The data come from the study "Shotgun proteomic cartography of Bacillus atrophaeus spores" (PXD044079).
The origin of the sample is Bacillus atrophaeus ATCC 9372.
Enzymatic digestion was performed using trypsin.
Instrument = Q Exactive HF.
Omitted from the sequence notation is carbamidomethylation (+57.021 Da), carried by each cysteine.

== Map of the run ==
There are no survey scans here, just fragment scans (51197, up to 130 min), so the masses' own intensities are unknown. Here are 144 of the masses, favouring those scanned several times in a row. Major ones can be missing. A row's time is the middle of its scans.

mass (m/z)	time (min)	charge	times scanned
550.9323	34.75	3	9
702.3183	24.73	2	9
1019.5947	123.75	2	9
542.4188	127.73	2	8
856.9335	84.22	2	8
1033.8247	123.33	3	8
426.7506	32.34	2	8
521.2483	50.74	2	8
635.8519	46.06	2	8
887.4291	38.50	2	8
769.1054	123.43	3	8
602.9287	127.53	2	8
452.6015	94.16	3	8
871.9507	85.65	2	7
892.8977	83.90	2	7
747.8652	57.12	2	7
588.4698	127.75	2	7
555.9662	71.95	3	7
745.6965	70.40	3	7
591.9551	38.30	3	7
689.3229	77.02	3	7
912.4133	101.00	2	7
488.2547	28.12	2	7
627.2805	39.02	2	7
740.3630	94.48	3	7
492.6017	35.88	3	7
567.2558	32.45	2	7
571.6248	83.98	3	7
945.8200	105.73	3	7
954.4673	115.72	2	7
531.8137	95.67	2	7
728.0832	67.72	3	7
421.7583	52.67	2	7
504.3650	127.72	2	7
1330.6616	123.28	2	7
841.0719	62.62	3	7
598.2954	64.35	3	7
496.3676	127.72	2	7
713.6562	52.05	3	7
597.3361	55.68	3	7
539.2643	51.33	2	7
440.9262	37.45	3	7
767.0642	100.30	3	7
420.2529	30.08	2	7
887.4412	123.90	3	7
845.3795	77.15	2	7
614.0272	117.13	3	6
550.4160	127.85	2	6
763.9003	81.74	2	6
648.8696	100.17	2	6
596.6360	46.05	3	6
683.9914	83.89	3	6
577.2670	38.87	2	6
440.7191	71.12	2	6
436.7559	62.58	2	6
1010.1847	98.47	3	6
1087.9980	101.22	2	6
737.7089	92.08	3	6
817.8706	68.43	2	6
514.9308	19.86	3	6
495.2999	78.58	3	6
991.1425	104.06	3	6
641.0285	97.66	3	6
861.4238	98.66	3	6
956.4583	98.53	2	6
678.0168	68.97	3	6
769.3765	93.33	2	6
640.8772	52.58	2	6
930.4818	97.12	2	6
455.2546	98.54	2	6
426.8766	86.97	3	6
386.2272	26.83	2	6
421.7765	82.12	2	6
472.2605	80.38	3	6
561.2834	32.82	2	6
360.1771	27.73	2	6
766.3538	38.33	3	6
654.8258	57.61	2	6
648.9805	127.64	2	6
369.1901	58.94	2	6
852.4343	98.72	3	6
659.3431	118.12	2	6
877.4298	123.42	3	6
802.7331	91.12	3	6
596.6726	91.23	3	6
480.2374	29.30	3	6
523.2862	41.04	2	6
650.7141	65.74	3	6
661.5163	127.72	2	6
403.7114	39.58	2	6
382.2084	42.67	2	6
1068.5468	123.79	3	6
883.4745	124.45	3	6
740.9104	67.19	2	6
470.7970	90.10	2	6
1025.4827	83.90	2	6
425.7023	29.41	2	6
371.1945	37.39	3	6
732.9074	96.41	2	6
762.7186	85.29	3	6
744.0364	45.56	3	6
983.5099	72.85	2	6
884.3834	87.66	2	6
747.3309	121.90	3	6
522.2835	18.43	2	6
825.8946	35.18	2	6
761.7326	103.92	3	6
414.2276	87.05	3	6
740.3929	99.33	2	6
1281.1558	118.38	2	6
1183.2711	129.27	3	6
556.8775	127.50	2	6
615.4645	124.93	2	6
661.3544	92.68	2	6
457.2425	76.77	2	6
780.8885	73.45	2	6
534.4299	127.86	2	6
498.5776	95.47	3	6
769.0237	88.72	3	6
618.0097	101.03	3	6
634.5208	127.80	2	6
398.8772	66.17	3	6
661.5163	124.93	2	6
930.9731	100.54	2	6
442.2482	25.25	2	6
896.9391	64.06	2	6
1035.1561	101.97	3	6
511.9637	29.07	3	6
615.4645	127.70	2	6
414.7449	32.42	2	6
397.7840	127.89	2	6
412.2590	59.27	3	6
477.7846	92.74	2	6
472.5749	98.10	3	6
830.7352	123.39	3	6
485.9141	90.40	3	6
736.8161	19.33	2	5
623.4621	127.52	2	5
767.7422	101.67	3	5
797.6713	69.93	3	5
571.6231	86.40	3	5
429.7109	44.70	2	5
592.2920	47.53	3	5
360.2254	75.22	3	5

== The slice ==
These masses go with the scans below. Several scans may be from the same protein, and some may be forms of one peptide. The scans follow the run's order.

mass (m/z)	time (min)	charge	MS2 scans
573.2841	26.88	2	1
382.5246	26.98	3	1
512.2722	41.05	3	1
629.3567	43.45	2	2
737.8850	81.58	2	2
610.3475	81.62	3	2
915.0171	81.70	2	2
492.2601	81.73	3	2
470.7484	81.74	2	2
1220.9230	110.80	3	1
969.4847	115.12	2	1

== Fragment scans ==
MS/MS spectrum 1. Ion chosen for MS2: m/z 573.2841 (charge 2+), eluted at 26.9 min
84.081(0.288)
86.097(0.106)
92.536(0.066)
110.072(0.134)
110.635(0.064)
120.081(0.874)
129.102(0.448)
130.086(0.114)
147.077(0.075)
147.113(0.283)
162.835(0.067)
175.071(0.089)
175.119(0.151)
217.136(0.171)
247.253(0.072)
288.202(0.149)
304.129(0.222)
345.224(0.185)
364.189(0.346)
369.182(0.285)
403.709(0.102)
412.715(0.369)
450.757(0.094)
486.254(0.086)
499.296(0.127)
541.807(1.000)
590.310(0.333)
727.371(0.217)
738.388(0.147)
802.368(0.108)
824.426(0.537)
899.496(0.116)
Fragment matches:
| m/z | ion |
|---|---|
| 147.11 | y1 +K |
| 590.31 | y6 |
| 727.37 | y7 +H |
| 364.19 | y7++ |
| 824.43 | y8 +P |
| 412.72 | y8++ |
| 486.25 | y9++ +F |
| 175.07 | b2 +SS |
| 129.10 | y1-H2O |
| 130.09 | y1-NH3 |
| 403.71 | y8-H2O++ |
| 304.13 | b3-H2O |
| 147.08 | a2 |
| 84.08 | imm. K-NH3 |
| 110.07 | imm. H |
| 120.08 | imm. F |
Best candidate: SSFPHGVASEK
Assignment confidence: 99%
Source protein: Aminopeptidase (BATR1942_10545, A0ABM5LYU6)

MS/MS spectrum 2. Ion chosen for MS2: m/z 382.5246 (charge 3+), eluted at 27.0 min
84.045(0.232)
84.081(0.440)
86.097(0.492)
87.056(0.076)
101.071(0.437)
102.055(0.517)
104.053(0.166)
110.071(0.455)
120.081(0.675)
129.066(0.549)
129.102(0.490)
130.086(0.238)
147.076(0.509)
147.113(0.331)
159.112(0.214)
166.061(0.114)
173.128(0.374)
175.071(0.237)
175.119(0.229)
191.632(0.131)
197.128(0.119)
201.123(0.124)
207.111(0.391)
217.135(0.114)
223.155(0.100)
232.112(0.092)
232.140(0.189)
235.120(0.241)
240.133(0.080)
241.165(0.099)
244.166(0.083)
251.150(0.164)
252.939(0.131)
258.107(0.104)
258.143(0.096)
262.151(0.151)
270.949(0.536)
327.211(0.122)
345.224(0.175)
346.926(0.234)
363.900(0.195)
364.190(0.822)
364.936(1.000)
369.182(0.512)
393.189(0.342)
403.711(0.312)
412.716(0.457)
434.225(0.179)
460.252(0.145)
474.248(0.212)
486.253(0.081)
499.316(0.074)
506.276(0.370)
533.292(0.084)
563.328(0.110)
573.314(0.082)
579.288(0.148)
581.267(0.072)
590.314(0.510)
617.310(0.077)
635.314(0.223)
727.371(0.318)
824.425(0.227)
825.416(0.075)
Same neutral mass as scan 1, at another charge and at about the same time. Recurring here: that scan's b2, y1, y6, y7, y7++, y8, y8++ and y9++.
Fragment matches:
| m/z | ion |
|---|---|
| 147.11 | y1 +K |
| 434.23 | y4 +ASE |
| 533.29 | y5 +V |
| 590.31 | y6 +G |
| 727.37 | y7 +H |
| 364.19 | y7++ |
| 824.43 | y8 +P |
| 412.72 | y8++ |
| 486.25 | y9++ +F |
| 175.07 | b2 +SS |
| 129.10 | y1-H2O |
| 130.09 | y1-NH3 |
| 258.14 | y2-H2O |
| 403.71 | y8-H2O++ |
| 147.08 | a2 |
| 84.05 | imm. E-H2O |
| 84.08 | imm. K-NH3 |
| 102.06 | imm. E |
| 110.07 | imm. H |
| 120.08 | imm. F |
Best candidate: SSFPHGVASEK
Assignment confidence: 99%
Source protein: Aminopeptidase (BATR1942_10545, A0ABM5LYU6)
Likely interfering peptide: GAEIMSR (2+), giving b2 129.07, y1 175.12, b3 258.11, y2 262.15, y3 393.19, y4 506.28, y5 635.31

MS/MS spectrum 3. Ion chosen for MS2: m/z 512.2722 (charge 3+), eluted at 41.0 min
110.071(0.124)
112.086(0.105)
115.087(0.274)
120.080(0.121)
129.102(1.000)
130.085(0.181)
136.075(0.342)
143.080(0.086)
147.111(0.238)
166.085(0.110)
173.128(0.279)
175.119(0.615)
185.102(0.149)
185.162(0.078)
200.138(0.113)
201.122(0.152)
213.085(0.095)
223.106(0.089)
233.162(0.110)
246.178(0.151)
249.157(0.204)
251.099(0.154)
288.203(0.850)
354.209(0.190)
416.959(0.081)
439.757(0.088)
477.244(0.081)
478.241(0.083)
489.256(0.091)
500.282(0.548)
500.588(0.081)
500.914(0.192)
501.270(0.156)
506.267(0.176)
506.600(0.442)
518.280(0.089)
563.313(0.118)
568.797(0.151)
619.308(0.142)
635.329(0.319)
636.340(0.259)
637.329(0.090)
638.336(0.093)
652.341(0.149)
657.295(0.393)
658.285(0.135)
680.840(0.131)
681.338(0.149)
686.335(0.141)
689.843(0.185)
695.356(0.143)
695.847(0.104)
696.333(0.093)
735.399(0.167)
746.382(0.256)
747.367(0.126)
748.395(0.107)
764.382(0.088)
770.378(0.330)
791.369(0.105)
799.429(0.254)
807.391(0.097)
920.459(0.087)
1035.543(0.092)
Fragment matches:
| m/z | ion |
|---|---|
| 175.12 | y1 +R |
| 652.34 | y5 |
| 439.76 | y7++ +LL |
| 568.80 | y9++ +EE |
| 657.30 | b6 |
| 770.38 | b7 +L |
| 680.84 | b12++ |
| 477.24 | y3-NH3 |
| 748.40 | y6-NH3 |
| 638.34 | y10-NH3++ |
| 695.36 | y11-NH3++ |
| 506.27 | p-H2O+++ |
| 506.60 | p-NH3+++ |
| 112.09 | imm. R-NH3 |
| 136.08 | imm. Y |
| 681.34 | b12++ M+1 |
Best candidate: GANREELLSAYRR
Assignment confidence: 90%
Source protein: UPF0223 protein BATR1942_05095 (BATR1942_05095, A0ABN3ZB64)
Likely interfering peptide: LKEQHVIADPDIR (3+), giving b5 636.34, y6 686.34, b6 735.40, y9 1035.54

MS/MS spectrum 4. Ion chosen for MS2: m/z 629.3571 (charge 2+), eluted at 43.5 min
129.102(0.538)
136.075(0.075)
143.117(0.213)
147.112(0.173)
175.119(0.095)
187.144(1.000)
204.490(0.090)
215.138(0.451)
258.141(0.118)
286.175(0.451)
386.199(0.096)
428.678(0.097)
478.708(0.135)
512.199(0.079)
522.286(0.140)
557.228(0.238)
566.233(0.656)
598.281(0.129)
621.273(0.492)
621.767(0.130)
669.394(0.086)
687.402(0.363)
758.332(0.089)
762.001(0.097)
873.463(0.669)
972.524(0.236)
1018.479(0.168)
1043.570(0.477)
Fragment matches:
| m/z | ion |
|---|---|
| 147.11 | y1 +K |
| 687.40 | y6 |
| 873.46 | y8 +GE |
| 972.52 | y9 +V |
| 1043.57 | y10 +A |
| 522.29 | y10++ |
| 215.14 | b2 +TI |
| 286.18 | b3 +A |
| 129.10 | y1-H2O |
| 669.39 | y6-H2O |
| 187.14 | a2 |
Best candidate: TIAVGEPSDKLK
Assignment confidence: 90%
Source protein: Aminopeptidase (BATR1942_10545, A0ABM5LYU6)

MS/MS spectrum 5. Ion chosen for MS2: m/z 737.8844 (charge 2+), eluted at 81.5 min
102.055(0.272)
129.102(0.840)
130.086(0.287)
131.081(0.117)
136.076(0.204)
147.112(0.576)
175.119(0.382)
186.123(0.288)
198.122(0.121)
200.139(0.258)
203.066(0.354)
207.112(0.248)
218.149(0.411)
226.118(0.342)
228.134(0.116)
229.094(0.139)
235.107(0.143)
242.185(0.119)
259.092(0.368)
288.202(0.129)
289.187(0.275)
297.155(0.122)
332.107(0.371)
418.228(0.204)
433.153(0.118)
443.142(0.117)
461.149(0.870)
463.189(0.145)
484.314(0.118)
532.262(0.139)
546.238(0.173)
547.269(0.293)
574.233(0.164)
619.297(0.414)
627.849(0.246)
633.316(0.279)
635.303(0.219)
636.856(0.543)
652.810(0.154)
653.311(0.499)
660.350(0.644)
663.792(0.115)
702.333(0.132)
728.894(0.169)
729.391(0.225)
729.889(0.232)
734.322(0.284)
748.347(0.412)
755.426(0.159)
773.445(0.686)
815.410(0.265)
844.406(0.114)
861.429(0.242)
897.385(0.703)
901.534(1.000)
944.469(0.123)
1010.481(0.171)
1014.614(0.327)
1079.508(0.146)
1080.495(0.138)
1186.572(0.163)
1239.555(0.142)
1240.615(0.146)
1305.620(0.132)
Fragment matches:
| m/z | ion |
|---|---|
| 147.11 | y1 +K |
| 218.15 | y2 +A |
| 289.19 | y3 +A |
| 418.23 | y4 +E |
| 547.27 | y5 +E |
| 660.35 | y6 +L |
| 773.45 | y7 +I |
| 901.53 | y8 +K |
| 1014.61 | y9 +I |
| 636.86 | y11++ +EE |
| 203.07 | b2 +SD |
| 332.11 | b3 +E |
| 461.15 | b4 +E |
| 574.23 | b5 +I |
| 702.33 | b6 +K |
| 815.41 | b7 +I |
| 1186.57 | b10 +LEE |
| 129.10 | y1-H2O |
| 130.09 | y1-NH3 |
| 200.14 | y2-H2O |
| 755.43 | y7-H2O |
| 627.85 | y11-H2O++ |
| 443.14 | b4-H2O |
| 433.15 | a4 |
| 546.24 | a5 |
| 242.19 | internal IK |
| 259.09 | internal EE |
| 484.31 | internal EIKI |
| 102.06 | imm. E |
Best candidate: SDEEIKILEEAAK
Assignment confidence: 99%
Source protein: Aminopeptidase (BATR1942_10545, A0ABM5LYU6)
Likely interfering peptide: SFNNIYDMAQNR (2+), giving y1 175.12, b2 235.11, b4 463.19, y5 619.30, y6 734.32, y7 897.39

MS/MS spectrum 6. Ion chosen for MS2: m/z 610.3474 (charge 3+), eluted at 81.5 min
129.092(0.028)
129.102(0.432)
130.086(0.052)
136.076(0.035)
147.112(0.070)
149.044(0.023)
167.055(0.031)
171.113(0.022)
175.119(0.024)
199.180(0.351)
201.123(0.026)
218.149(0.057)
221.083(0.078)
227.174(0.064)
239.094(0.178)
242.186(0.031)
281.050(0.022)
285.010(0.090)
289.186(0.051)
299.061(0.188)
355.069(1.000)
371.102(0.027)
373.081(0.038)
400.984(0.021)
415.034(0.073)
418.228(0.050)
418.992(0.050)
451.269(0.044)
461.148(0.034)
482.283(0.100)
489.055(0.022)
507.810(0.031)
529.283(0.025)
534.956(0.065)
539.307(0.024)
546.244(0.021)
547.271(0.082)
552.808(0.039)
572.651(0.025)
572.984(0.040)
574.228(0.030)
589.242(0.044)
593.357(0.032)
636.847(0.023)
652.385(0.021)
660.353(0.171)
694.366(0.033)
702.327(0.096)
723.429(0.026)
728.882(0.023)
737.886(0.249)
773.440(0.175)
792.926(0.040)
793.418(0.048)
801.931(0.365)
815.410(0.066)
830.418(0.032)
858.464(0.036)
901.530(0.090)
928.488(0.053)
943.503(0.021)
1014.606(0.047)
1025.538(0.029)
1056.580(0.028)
Against scan 5, the neutral mass is about 354.27 Da heavier. Recurring here: scan 5's y3, y4, y5, y6, y7, y8, y9 and y11++. Moved by the same mass: that scan's b4 to 815.41 (b7 here), b5 to 928.49 (b8 here), b6 to 1056.58 (b9 here).
Fragment matches:
| m/z | ion |
|---|---|
| 147.11 | y1 +K |
| 218.15 | y2 +A |
| 289.19 | y3 +A |
| 418.23 | y4 +E |
| 547.27 | y5 +E |
| 660.35 | y6 +L |
| 773.44 | y7 +I |
| 901.53 | y8 +K |
| 451.27 | y8++ |
| 1014.61 | y9 +I |
| 507.81 | y9++ |
| 636.85 | y11++ +EE |
| 694.37 | y12++ +D |
| 737.89 | y13++ +S |
| 801.93 | y14++ +K |
| 534.96 | y14+++ |
| 858.46 | y15++ +I |
| 572.65 | y15+++ |
| 227.17 | b2 +LI |
| 815.41 | b7 |
| 928.49 | b8 +I |
| 1056.58 | b9 +K |
| 129.10 | y1-H2O |
| 130.09 | y1-NH3 |
| 201.12 | y2-NH3 |
| 728.88 | y13-H2O++ |
| 792.93 | y14-H2O++ |
| 793.42 | y14-NH3++ |
| 199.18 | a2 |
| 242.19 | internal IK |
| 461.15 | internal SDEE |
| 572.98 | y15+++ M+1 |
Best candidate: LIKSDEEIKILEEAAK
Assignment confidence: 99%
Source protein: Aminopeptidase (BATR1942_10545, A0ABM5LYU6)

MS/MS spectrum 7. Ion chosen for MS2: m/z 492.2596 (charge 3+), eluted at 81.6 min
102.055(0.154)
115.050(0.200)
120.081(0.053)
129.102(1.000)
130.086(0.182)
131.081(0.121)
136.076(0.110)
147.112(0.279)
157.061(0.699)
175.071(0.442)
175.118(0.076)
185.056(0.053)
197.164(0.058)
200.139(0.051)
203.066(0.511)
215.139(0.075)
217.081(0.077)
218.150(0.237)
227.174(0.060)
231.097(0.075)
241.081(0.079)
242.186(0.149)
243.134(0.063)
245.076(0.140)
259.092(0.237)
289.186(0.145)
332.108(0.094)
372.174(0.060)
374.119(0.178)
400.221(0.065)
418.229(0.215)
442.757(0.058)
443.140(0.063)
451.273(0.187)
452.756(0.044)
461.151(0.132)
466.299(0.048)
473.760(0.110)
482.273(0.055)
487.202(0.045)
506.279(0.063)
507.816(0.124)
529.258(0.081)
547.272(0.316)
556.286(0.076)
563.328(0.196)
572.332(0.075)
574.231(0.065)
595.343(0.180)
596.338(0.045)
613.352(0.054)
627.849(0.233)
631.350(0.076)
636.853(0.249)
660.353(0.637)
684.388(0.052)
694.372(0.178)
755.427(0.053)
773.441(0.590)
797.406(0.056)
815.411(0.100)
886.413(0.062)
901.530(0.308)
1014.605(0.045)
Same neutral mass as scan 5, at another charge and at about the same time. Recurring here: that scan's y3, y4, y5, y6, y7, y8, y9 and y11++.
Fragment matches:
| m/z | ion |
|---|---|
| 147.11 | y1 +K |
| 218.15 | y2 +A |
| 289.19 | y3 +A |
| 418.23 | y4 +E |
| 547.27 | y5 +E |
| 660.35 | y6 +L |
| 773.44 | y7 +I |
| 901.53 | y8 +K |
| 451.27 | y8++ |
| 1014.61 | y9 +I |
| 507.82 | y9++ |
| 572.33 | y10++ +E |
| 636.85 | y11++ +E |
| 694.37 | y12++ +D |
| 203.07 | b2 +SD |
| 332.11 | b3 +E |
| 461.15 | b4 +E |
| 574.23 | b5 +I |
| 815.41 | b7 +KI |
| 129.10 | y1-H2O |
| 130.09 | y1-NH3 |
| 200.14 | y2-H2O |
| 400.22 | y4-H2O |
| 529.26 | y5-H2O |
| 755.43 | y7-H2O |
| 442.76 | y8-NH3++ |
| 563.33 | y10-H2O++ |
| 627.85 | y11-H2O++ |
| 185.06 | b2-H2O |
| 443.14 | b4-H2O |
| 797.41 | b7-H2O |
| 175.07 | a2 |
| 215.14 | internal EI-CO |
| 217.08 | internal DE-CO |
| 227.17 | internal IL |
| 231.10 | internal EE-CO |
| 241.08 | internal EE-H2O |
| 242.19 | internal IK |
| 243.13 | internal EI |
| 245.08 | internal DE |
| 259.09 | internal EE |
| 372.17 | internal EEI |
| 374.12 | internal DEE |
| 487.20 | internal DEEI |
| 102.06 | imm. E |
Best candidate: SDEEIKILEEAAK
Assignment confidence: 99%
Source protein: Aminopeptidase (BATR1942_10545, A0ABM5LYU6)

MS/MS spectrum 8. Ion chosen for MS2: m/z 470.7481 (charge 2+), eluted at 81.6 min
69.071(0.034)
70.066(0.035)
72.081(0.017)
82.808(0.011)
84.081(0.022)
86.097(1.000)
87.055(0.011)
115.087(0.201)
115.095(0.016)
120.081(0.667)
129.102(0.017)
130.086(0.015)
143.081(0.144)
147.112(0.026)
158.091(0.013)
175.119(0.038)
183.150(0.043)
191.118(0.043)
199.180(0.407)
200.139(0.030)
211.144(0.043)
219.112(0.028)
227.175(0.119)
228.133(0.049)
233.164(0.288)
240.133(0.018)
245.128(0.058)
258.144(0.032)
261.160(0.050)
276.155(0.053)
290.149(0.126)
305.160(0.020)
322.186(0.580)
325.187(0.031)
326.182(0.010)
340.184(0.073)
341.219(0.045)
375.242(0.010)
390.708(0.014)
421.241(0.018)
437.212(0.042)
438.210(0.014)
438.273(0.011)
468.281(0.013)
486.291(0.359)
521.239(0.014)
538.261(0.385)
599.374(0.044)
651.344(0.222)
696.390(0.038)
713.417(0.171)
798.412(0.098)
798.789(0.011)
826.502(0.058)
Fragment matches:
| m/z | ion |
|---|---|
| 175.12 | y1 +R |
| 322.19 | y2 +F |
| 437.21 | y3 +D |
| 538.26 | y4 +T |
| 651.34 | y5 +I |
| 798.41 | y6 +F |
| 143.08 | b2 +AA |
| 290.15 | b3 +F |
| 158.09 | y1-NH3 |
| 305.16 | y2-NH3 |
| 521.24 | y4-NH3 |
| 390.71 | y6-H2O++ |
| 115.09 | a2 |
| 191.12 | internal AF-CO |
| 219.11 | internal AF |
| 233.16 | internal FI-CO |
| 261.16 | internal FI |
| 86.10 | imm. L/I |
| 120.08 | imm. F |
Best candidate: AAFITDFR
Assignment confidence: 99%
Source protein: Aminopeptidase (BATR1942_10545, A0ABM5LYU6)

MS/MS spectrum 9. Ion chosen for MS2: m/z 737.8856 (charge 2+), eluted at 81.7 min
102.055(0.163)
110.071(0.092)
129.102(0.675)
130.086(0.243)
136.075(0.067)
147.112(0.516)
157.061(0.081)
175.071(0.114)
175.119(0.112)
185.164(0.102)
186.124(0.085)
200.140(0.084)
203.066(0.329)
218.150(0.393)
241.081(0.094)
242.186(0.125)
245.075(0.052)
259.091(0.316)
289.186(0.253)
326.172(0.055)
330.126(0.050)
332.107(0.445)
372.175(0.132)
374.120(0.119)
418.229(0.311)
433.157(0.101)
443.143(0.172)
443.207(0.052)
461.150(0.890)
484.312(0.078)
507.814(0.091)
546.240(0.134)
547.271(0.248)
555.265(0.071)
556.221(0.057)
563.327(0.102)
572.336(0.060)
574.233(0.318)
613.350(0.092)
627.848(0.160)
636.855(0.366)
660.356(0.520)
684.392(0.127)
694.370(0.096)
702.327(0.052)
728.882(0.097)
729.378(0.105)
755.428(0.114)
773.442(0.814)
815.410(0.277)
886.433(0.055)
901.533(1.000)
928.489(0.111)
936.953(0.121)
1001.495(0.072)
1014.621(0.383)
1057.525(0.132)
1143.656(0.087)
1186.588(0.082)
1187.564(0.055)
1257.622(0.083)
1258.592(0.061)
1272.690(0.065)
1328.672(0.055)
The same neutral mass as scan 7, in a different charge state and at about the same time. Recurring here: that scan's y6, y7, y8, y9, y9++, y10++, y11++ and y12++.
Fragment matches:
| m/z | ion |
|---|---|
| 147.11 | y1 +K |
| 218.15 | y2 +A |
| 289.19 | y3 +A |
| 418.23 | y4 +E |
| 547.27 | y5 +E |
| 660.36 | y6 +L |
| 773.44 | y7 +I |
| 901.53 | y8 +K |
| 1014.62 | y9 +I |
| 507.81 | y9++ |
| 1143.66 | y10 +E |
| 572.34 | y10++ |
| 1272.69 | y11 +E |
| 636.86 | y11++ |
| 694.37 | y12++ +D |
| 203.07 | b2 +SD |
| 332.11 | b3 +E |
| 461.15 | b4 +E |
| 574.23 | b5 +I |
| 702.33 | b6 +K |
| 815.41 | b7 +I |
| 928.49 | b8 +L |
| 1057.53 | b9 +E |
| 1186.59 | b10 +E |
| 1257.62 | b11 +A |
| 1328.67 | b12 +A |
| 129.10 | y1-H2O |
| 130.09 | y1-NH3 |
| 200.14 | y2-H2O |
| 755.43 | y7-H2O |
| 563.33 | y10-H2O++ |
| 627.85 | y11-H2O++ |
| 443.14 | b4-H2O |
| 556.22 | b5-H2O |
| 175.07 | a2 |
| 433.16 | a4 |
| 546.24 | a5 |
| 728.88 | p-H2O++ |
| 729.38 | p-NH3++ |
| 241.08 | internal EE-H2O |
| 242.19 | internal IK |
| 245.08 | internal DE |
| 259.09 | internal EE |
| 330.13 | internal EEA |
| 372.18 | internal EEI |
| 374.12 | internal DEE |
| 484.31 | internal EIKI |
| 102.06 | imm. E |
Best candidate: SDEEIKILEEAAK
Assignment confidence: 99%
Source protein: Aminopeptidase (BATR1942_10545, A0ABM5LYU6)

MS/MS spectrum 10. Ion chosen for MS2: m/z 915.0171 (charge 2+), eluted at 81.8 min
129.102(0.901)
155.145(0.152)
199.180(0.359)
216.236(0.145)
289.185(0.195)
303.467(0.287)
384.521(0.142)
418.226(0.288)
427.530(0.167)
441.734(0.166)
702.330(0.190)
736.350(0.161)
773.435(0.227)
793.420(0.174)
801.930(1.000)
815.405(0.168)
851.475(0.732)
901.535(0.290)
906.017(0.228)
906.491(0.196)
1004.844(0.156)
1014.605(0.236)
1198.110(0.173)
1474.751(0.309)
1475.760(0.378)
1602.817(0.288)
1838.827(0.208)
Same neutral mass as scan 6, in a different charge state and at about the same time. Shared peaks include that scan's b7, y3, y4, y7, y8, y9 and y14++.
Fragment matches:
| m/z | ion |
|---|---|
| 289.19 | y3 +AAK |
| 418.23 | y4 +E |
| 773.44 | y7 +ILE |
| 901.54 | y8 +K |
| 1014.61 | y9 +I |
| 1474.75 | y13 |
| 1602.82 | y14 +K |
| 801.93 | y14++ |
| 815.41 | b7 |
| 129.10 | y1-H2O |
| 793.42 | y14-NH3++ |
| 199.18 | a2 |
| 906.02 | p-H2O++ |
| 906.49 | p-NH3++ |
| 1475.76 | y13 M+1 |
Best candidate: LIKSDEEIKILEEAAK
Assignment confidence: 90%
Source protein: Aminopeptidase (BATR1942_10545, A0ABM5LYU6)

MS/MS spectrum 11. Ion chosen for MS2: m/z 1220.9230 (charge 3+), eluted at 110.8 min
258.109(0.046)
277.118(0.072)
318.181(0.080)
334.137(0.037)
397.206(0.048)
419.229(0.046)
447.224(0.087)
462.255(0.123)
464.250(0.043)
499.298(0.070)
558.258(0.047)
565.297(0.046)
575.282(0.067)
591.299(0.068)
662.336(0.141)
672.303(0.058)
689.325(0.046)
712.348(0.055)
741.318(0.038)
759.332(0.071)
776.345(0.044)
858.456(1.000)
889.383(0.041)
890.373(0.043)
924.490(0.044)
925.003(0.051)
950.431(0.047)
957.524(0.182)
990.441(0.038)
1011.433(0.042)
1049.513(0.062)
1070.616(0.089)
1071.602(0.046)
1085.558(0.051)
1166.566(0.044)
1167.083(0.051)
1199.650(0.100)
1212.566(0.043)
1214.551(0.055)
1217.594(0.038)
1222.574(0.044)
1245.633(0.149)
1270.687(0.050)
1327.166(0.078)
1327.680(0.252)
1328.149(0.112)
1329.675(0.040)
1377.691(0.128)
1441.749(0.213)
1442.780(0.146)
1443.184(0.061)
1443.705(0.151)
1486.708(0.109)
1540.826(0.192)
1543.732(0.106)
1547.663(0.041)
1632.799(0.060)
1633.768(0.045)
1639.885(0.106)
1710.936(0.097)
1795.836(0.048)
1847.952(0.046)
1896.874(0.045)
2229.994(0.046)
Fragment matches:
| m/z | ion |
|---|---|
| 462.26 | y4 |
| 591.30 | y5 +E |
| 662.34 | y6 +A |
| 858.46 | y8 +PV |
| 957.52 | y9 +V |
| 1070.62 | y10 +L |
| 1199.65 | y11 +E |
| 1270.69 | y12 +A |
| 1441.75 | y14 +NG |
| 1540.83 | y15 +V |
| 1639.89 | y16 +V |
| 1710.94 | y17 +A |
| 1847.95 | y18 +H |
| 924.49 | y18++ |
| 1245.63 | y24++ |
| 1327.17 | y25++ +Y |
| 1377.69 | y26++ +T |
| 1443.18 | y27++ +M |
| 1486.71 | y28++ +S |
| 1543.73 | y29++ +N |
| 318.18 | b3 +LGF |
| 447.22 | b4 +E |
| 575.28 | b5 +Q |
| 689.33 | b6 +N |
| 776.35 | b7 +S |
| 1011.43 | b18++ |
| 558.26 | b5-NH3 |
| 672.30 | b6-NH3 |
| 759.33 | b7-NH3 |
| 889.38 | b8-H2O |
| 890.37 | b8-NH3 |
| 990.44 | b9-H2O |
| 1222.57 | b23-H2O++ |
| 419.23 | a4 |
| 258.11 | internal EQ |
| 277.12 | internal FE |
| 334.14 | internal GFE |
| 397.21 | internal PVAE |
Best candidate: LGFEQNSMTYGTYASYHAVVNGAELVPVAESVEK
Assignment confidence: 99%
Source protein: Aminopeptidase (BATR1942_10545, A0ABM5LYU6)

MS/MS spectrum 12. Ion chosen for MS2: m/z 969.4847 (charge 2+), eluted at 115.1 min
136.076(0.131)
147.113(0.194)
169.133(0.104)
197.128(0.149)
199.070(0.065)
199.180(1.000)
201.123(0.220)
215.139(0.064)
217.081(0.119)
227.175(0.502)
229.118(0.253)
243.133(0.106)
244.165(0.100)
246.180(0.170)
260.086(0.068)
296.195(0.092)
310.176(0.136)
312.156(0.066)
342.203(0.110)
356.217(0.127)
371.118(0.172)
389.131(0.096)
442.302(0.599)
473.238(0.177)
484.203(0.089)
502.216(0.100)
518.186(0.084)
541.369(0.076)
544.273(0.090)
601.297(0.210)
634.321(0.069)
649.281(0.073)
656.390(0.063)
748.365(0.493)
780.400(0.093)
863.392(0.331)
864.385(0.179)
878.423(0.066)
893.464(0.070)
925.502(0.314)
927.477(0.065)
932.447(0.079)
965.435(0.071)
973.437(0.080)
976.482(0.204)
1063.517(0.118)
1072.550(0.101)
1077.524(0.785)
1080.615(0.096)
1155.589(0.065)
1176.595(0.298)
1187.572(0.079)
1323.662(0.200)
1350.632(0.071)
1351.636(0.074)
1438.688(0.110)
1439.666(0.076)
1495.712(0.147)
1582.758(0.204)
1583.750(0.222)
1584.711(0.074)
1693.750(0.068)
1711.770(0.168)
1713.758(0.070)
Fragment matches:
| m/z | ion |
|---|---|
| 147.11 | y1 +K |
| 310.18 | y2 +Y |
| 473.24 | y3 +Y |
| 544.27 | y4 +A |
| 601.30 | y5 +G |
| 748.37 | y6 +F |
| 863.39 | y7 +D |
| 976.48 | y8 +L |
| 1077.52 | y9 +T |
| 1176.60 | y10 +V |
| 1323.66 | y11 +F |
| 1438.69 | y12 +D |
| 1495.71 | y13 +G |
| 1711.77 | y15 +ES |
| 227.18 | b2 +LI |
| 356.22 | b3 +E |
| 199.18 | a2 |
| 197.13 | internal TL-H2O |
| 199.07 | internal ES-H2O |
| 201.12 | internal VT |
| 215.14 | internal TL |
| 217.08 | internal ES |
| 229.12 | internal LD |
| 243.13 | internal IE |
| 260.09 | internal SGD |
| 389.13 | internal ESGD |
| 136.08 | imm. Y |
Best candidate: LIESGDFVTLDFGAYYK
Assignment confidence: 99%
Source protein: Aminopeptidase (BATR1942_10545, A0ABM5LYU6)

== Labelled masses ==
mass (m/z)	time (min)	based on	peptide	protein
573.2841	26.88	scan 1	SSFPHGVASEK	Aminopeptidase (A0ABM5LYU6)
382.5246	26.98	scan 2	SSFPHGVASEK	Aminopeptidase (A0ABM5LYU6)
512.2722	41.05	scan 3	GANREELLSAYRR	UPF0223 protein BATR1942_05095 (A0ABN3ZB64)
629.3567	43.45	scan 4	TIAVGEPSDKLK	Aminopeptidase (A0ABM5LYU6)
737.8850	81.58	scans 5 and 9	SDEEIKILEEAAK	Aminopeptidase (A0ABM5LYU6)
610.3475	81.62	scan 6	LIKSDEEIKILEEAAK	Aminopeptidase (A0ABM5LYU6)
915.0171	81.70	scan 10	LIKSDEEIKILEEAAK	Aminopeptidase (A0ABM5LYU6)
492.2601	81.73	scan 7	SDEEIKILEEAAK	Aminopeptidase (A0ABM5LYU6)
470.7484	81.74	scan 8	AAFITDFR	Aminopeptidase (A0ABM5LYU6)
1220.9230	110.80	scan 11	LGFEQNSMTYGTYASYHAVVNGAELVPVAESVEK	Aminopeptidase (A0ABM5LYU6)
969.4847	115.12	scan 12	LIESGDFVTLDFGAYYK	Aminopeptidase (A0ABM5LYU6)

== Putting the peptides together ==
- Scans 1, 2, 4, 5, 6, 7, 8, 9, 10, 11 and 12: 7 peptides of Aminopeptidase (BATR1942_10545, A0ABM5LYU6). These scans cover residues 46-53, 90-123, 126-141, 191-218 and 227-238 of its 353 residues.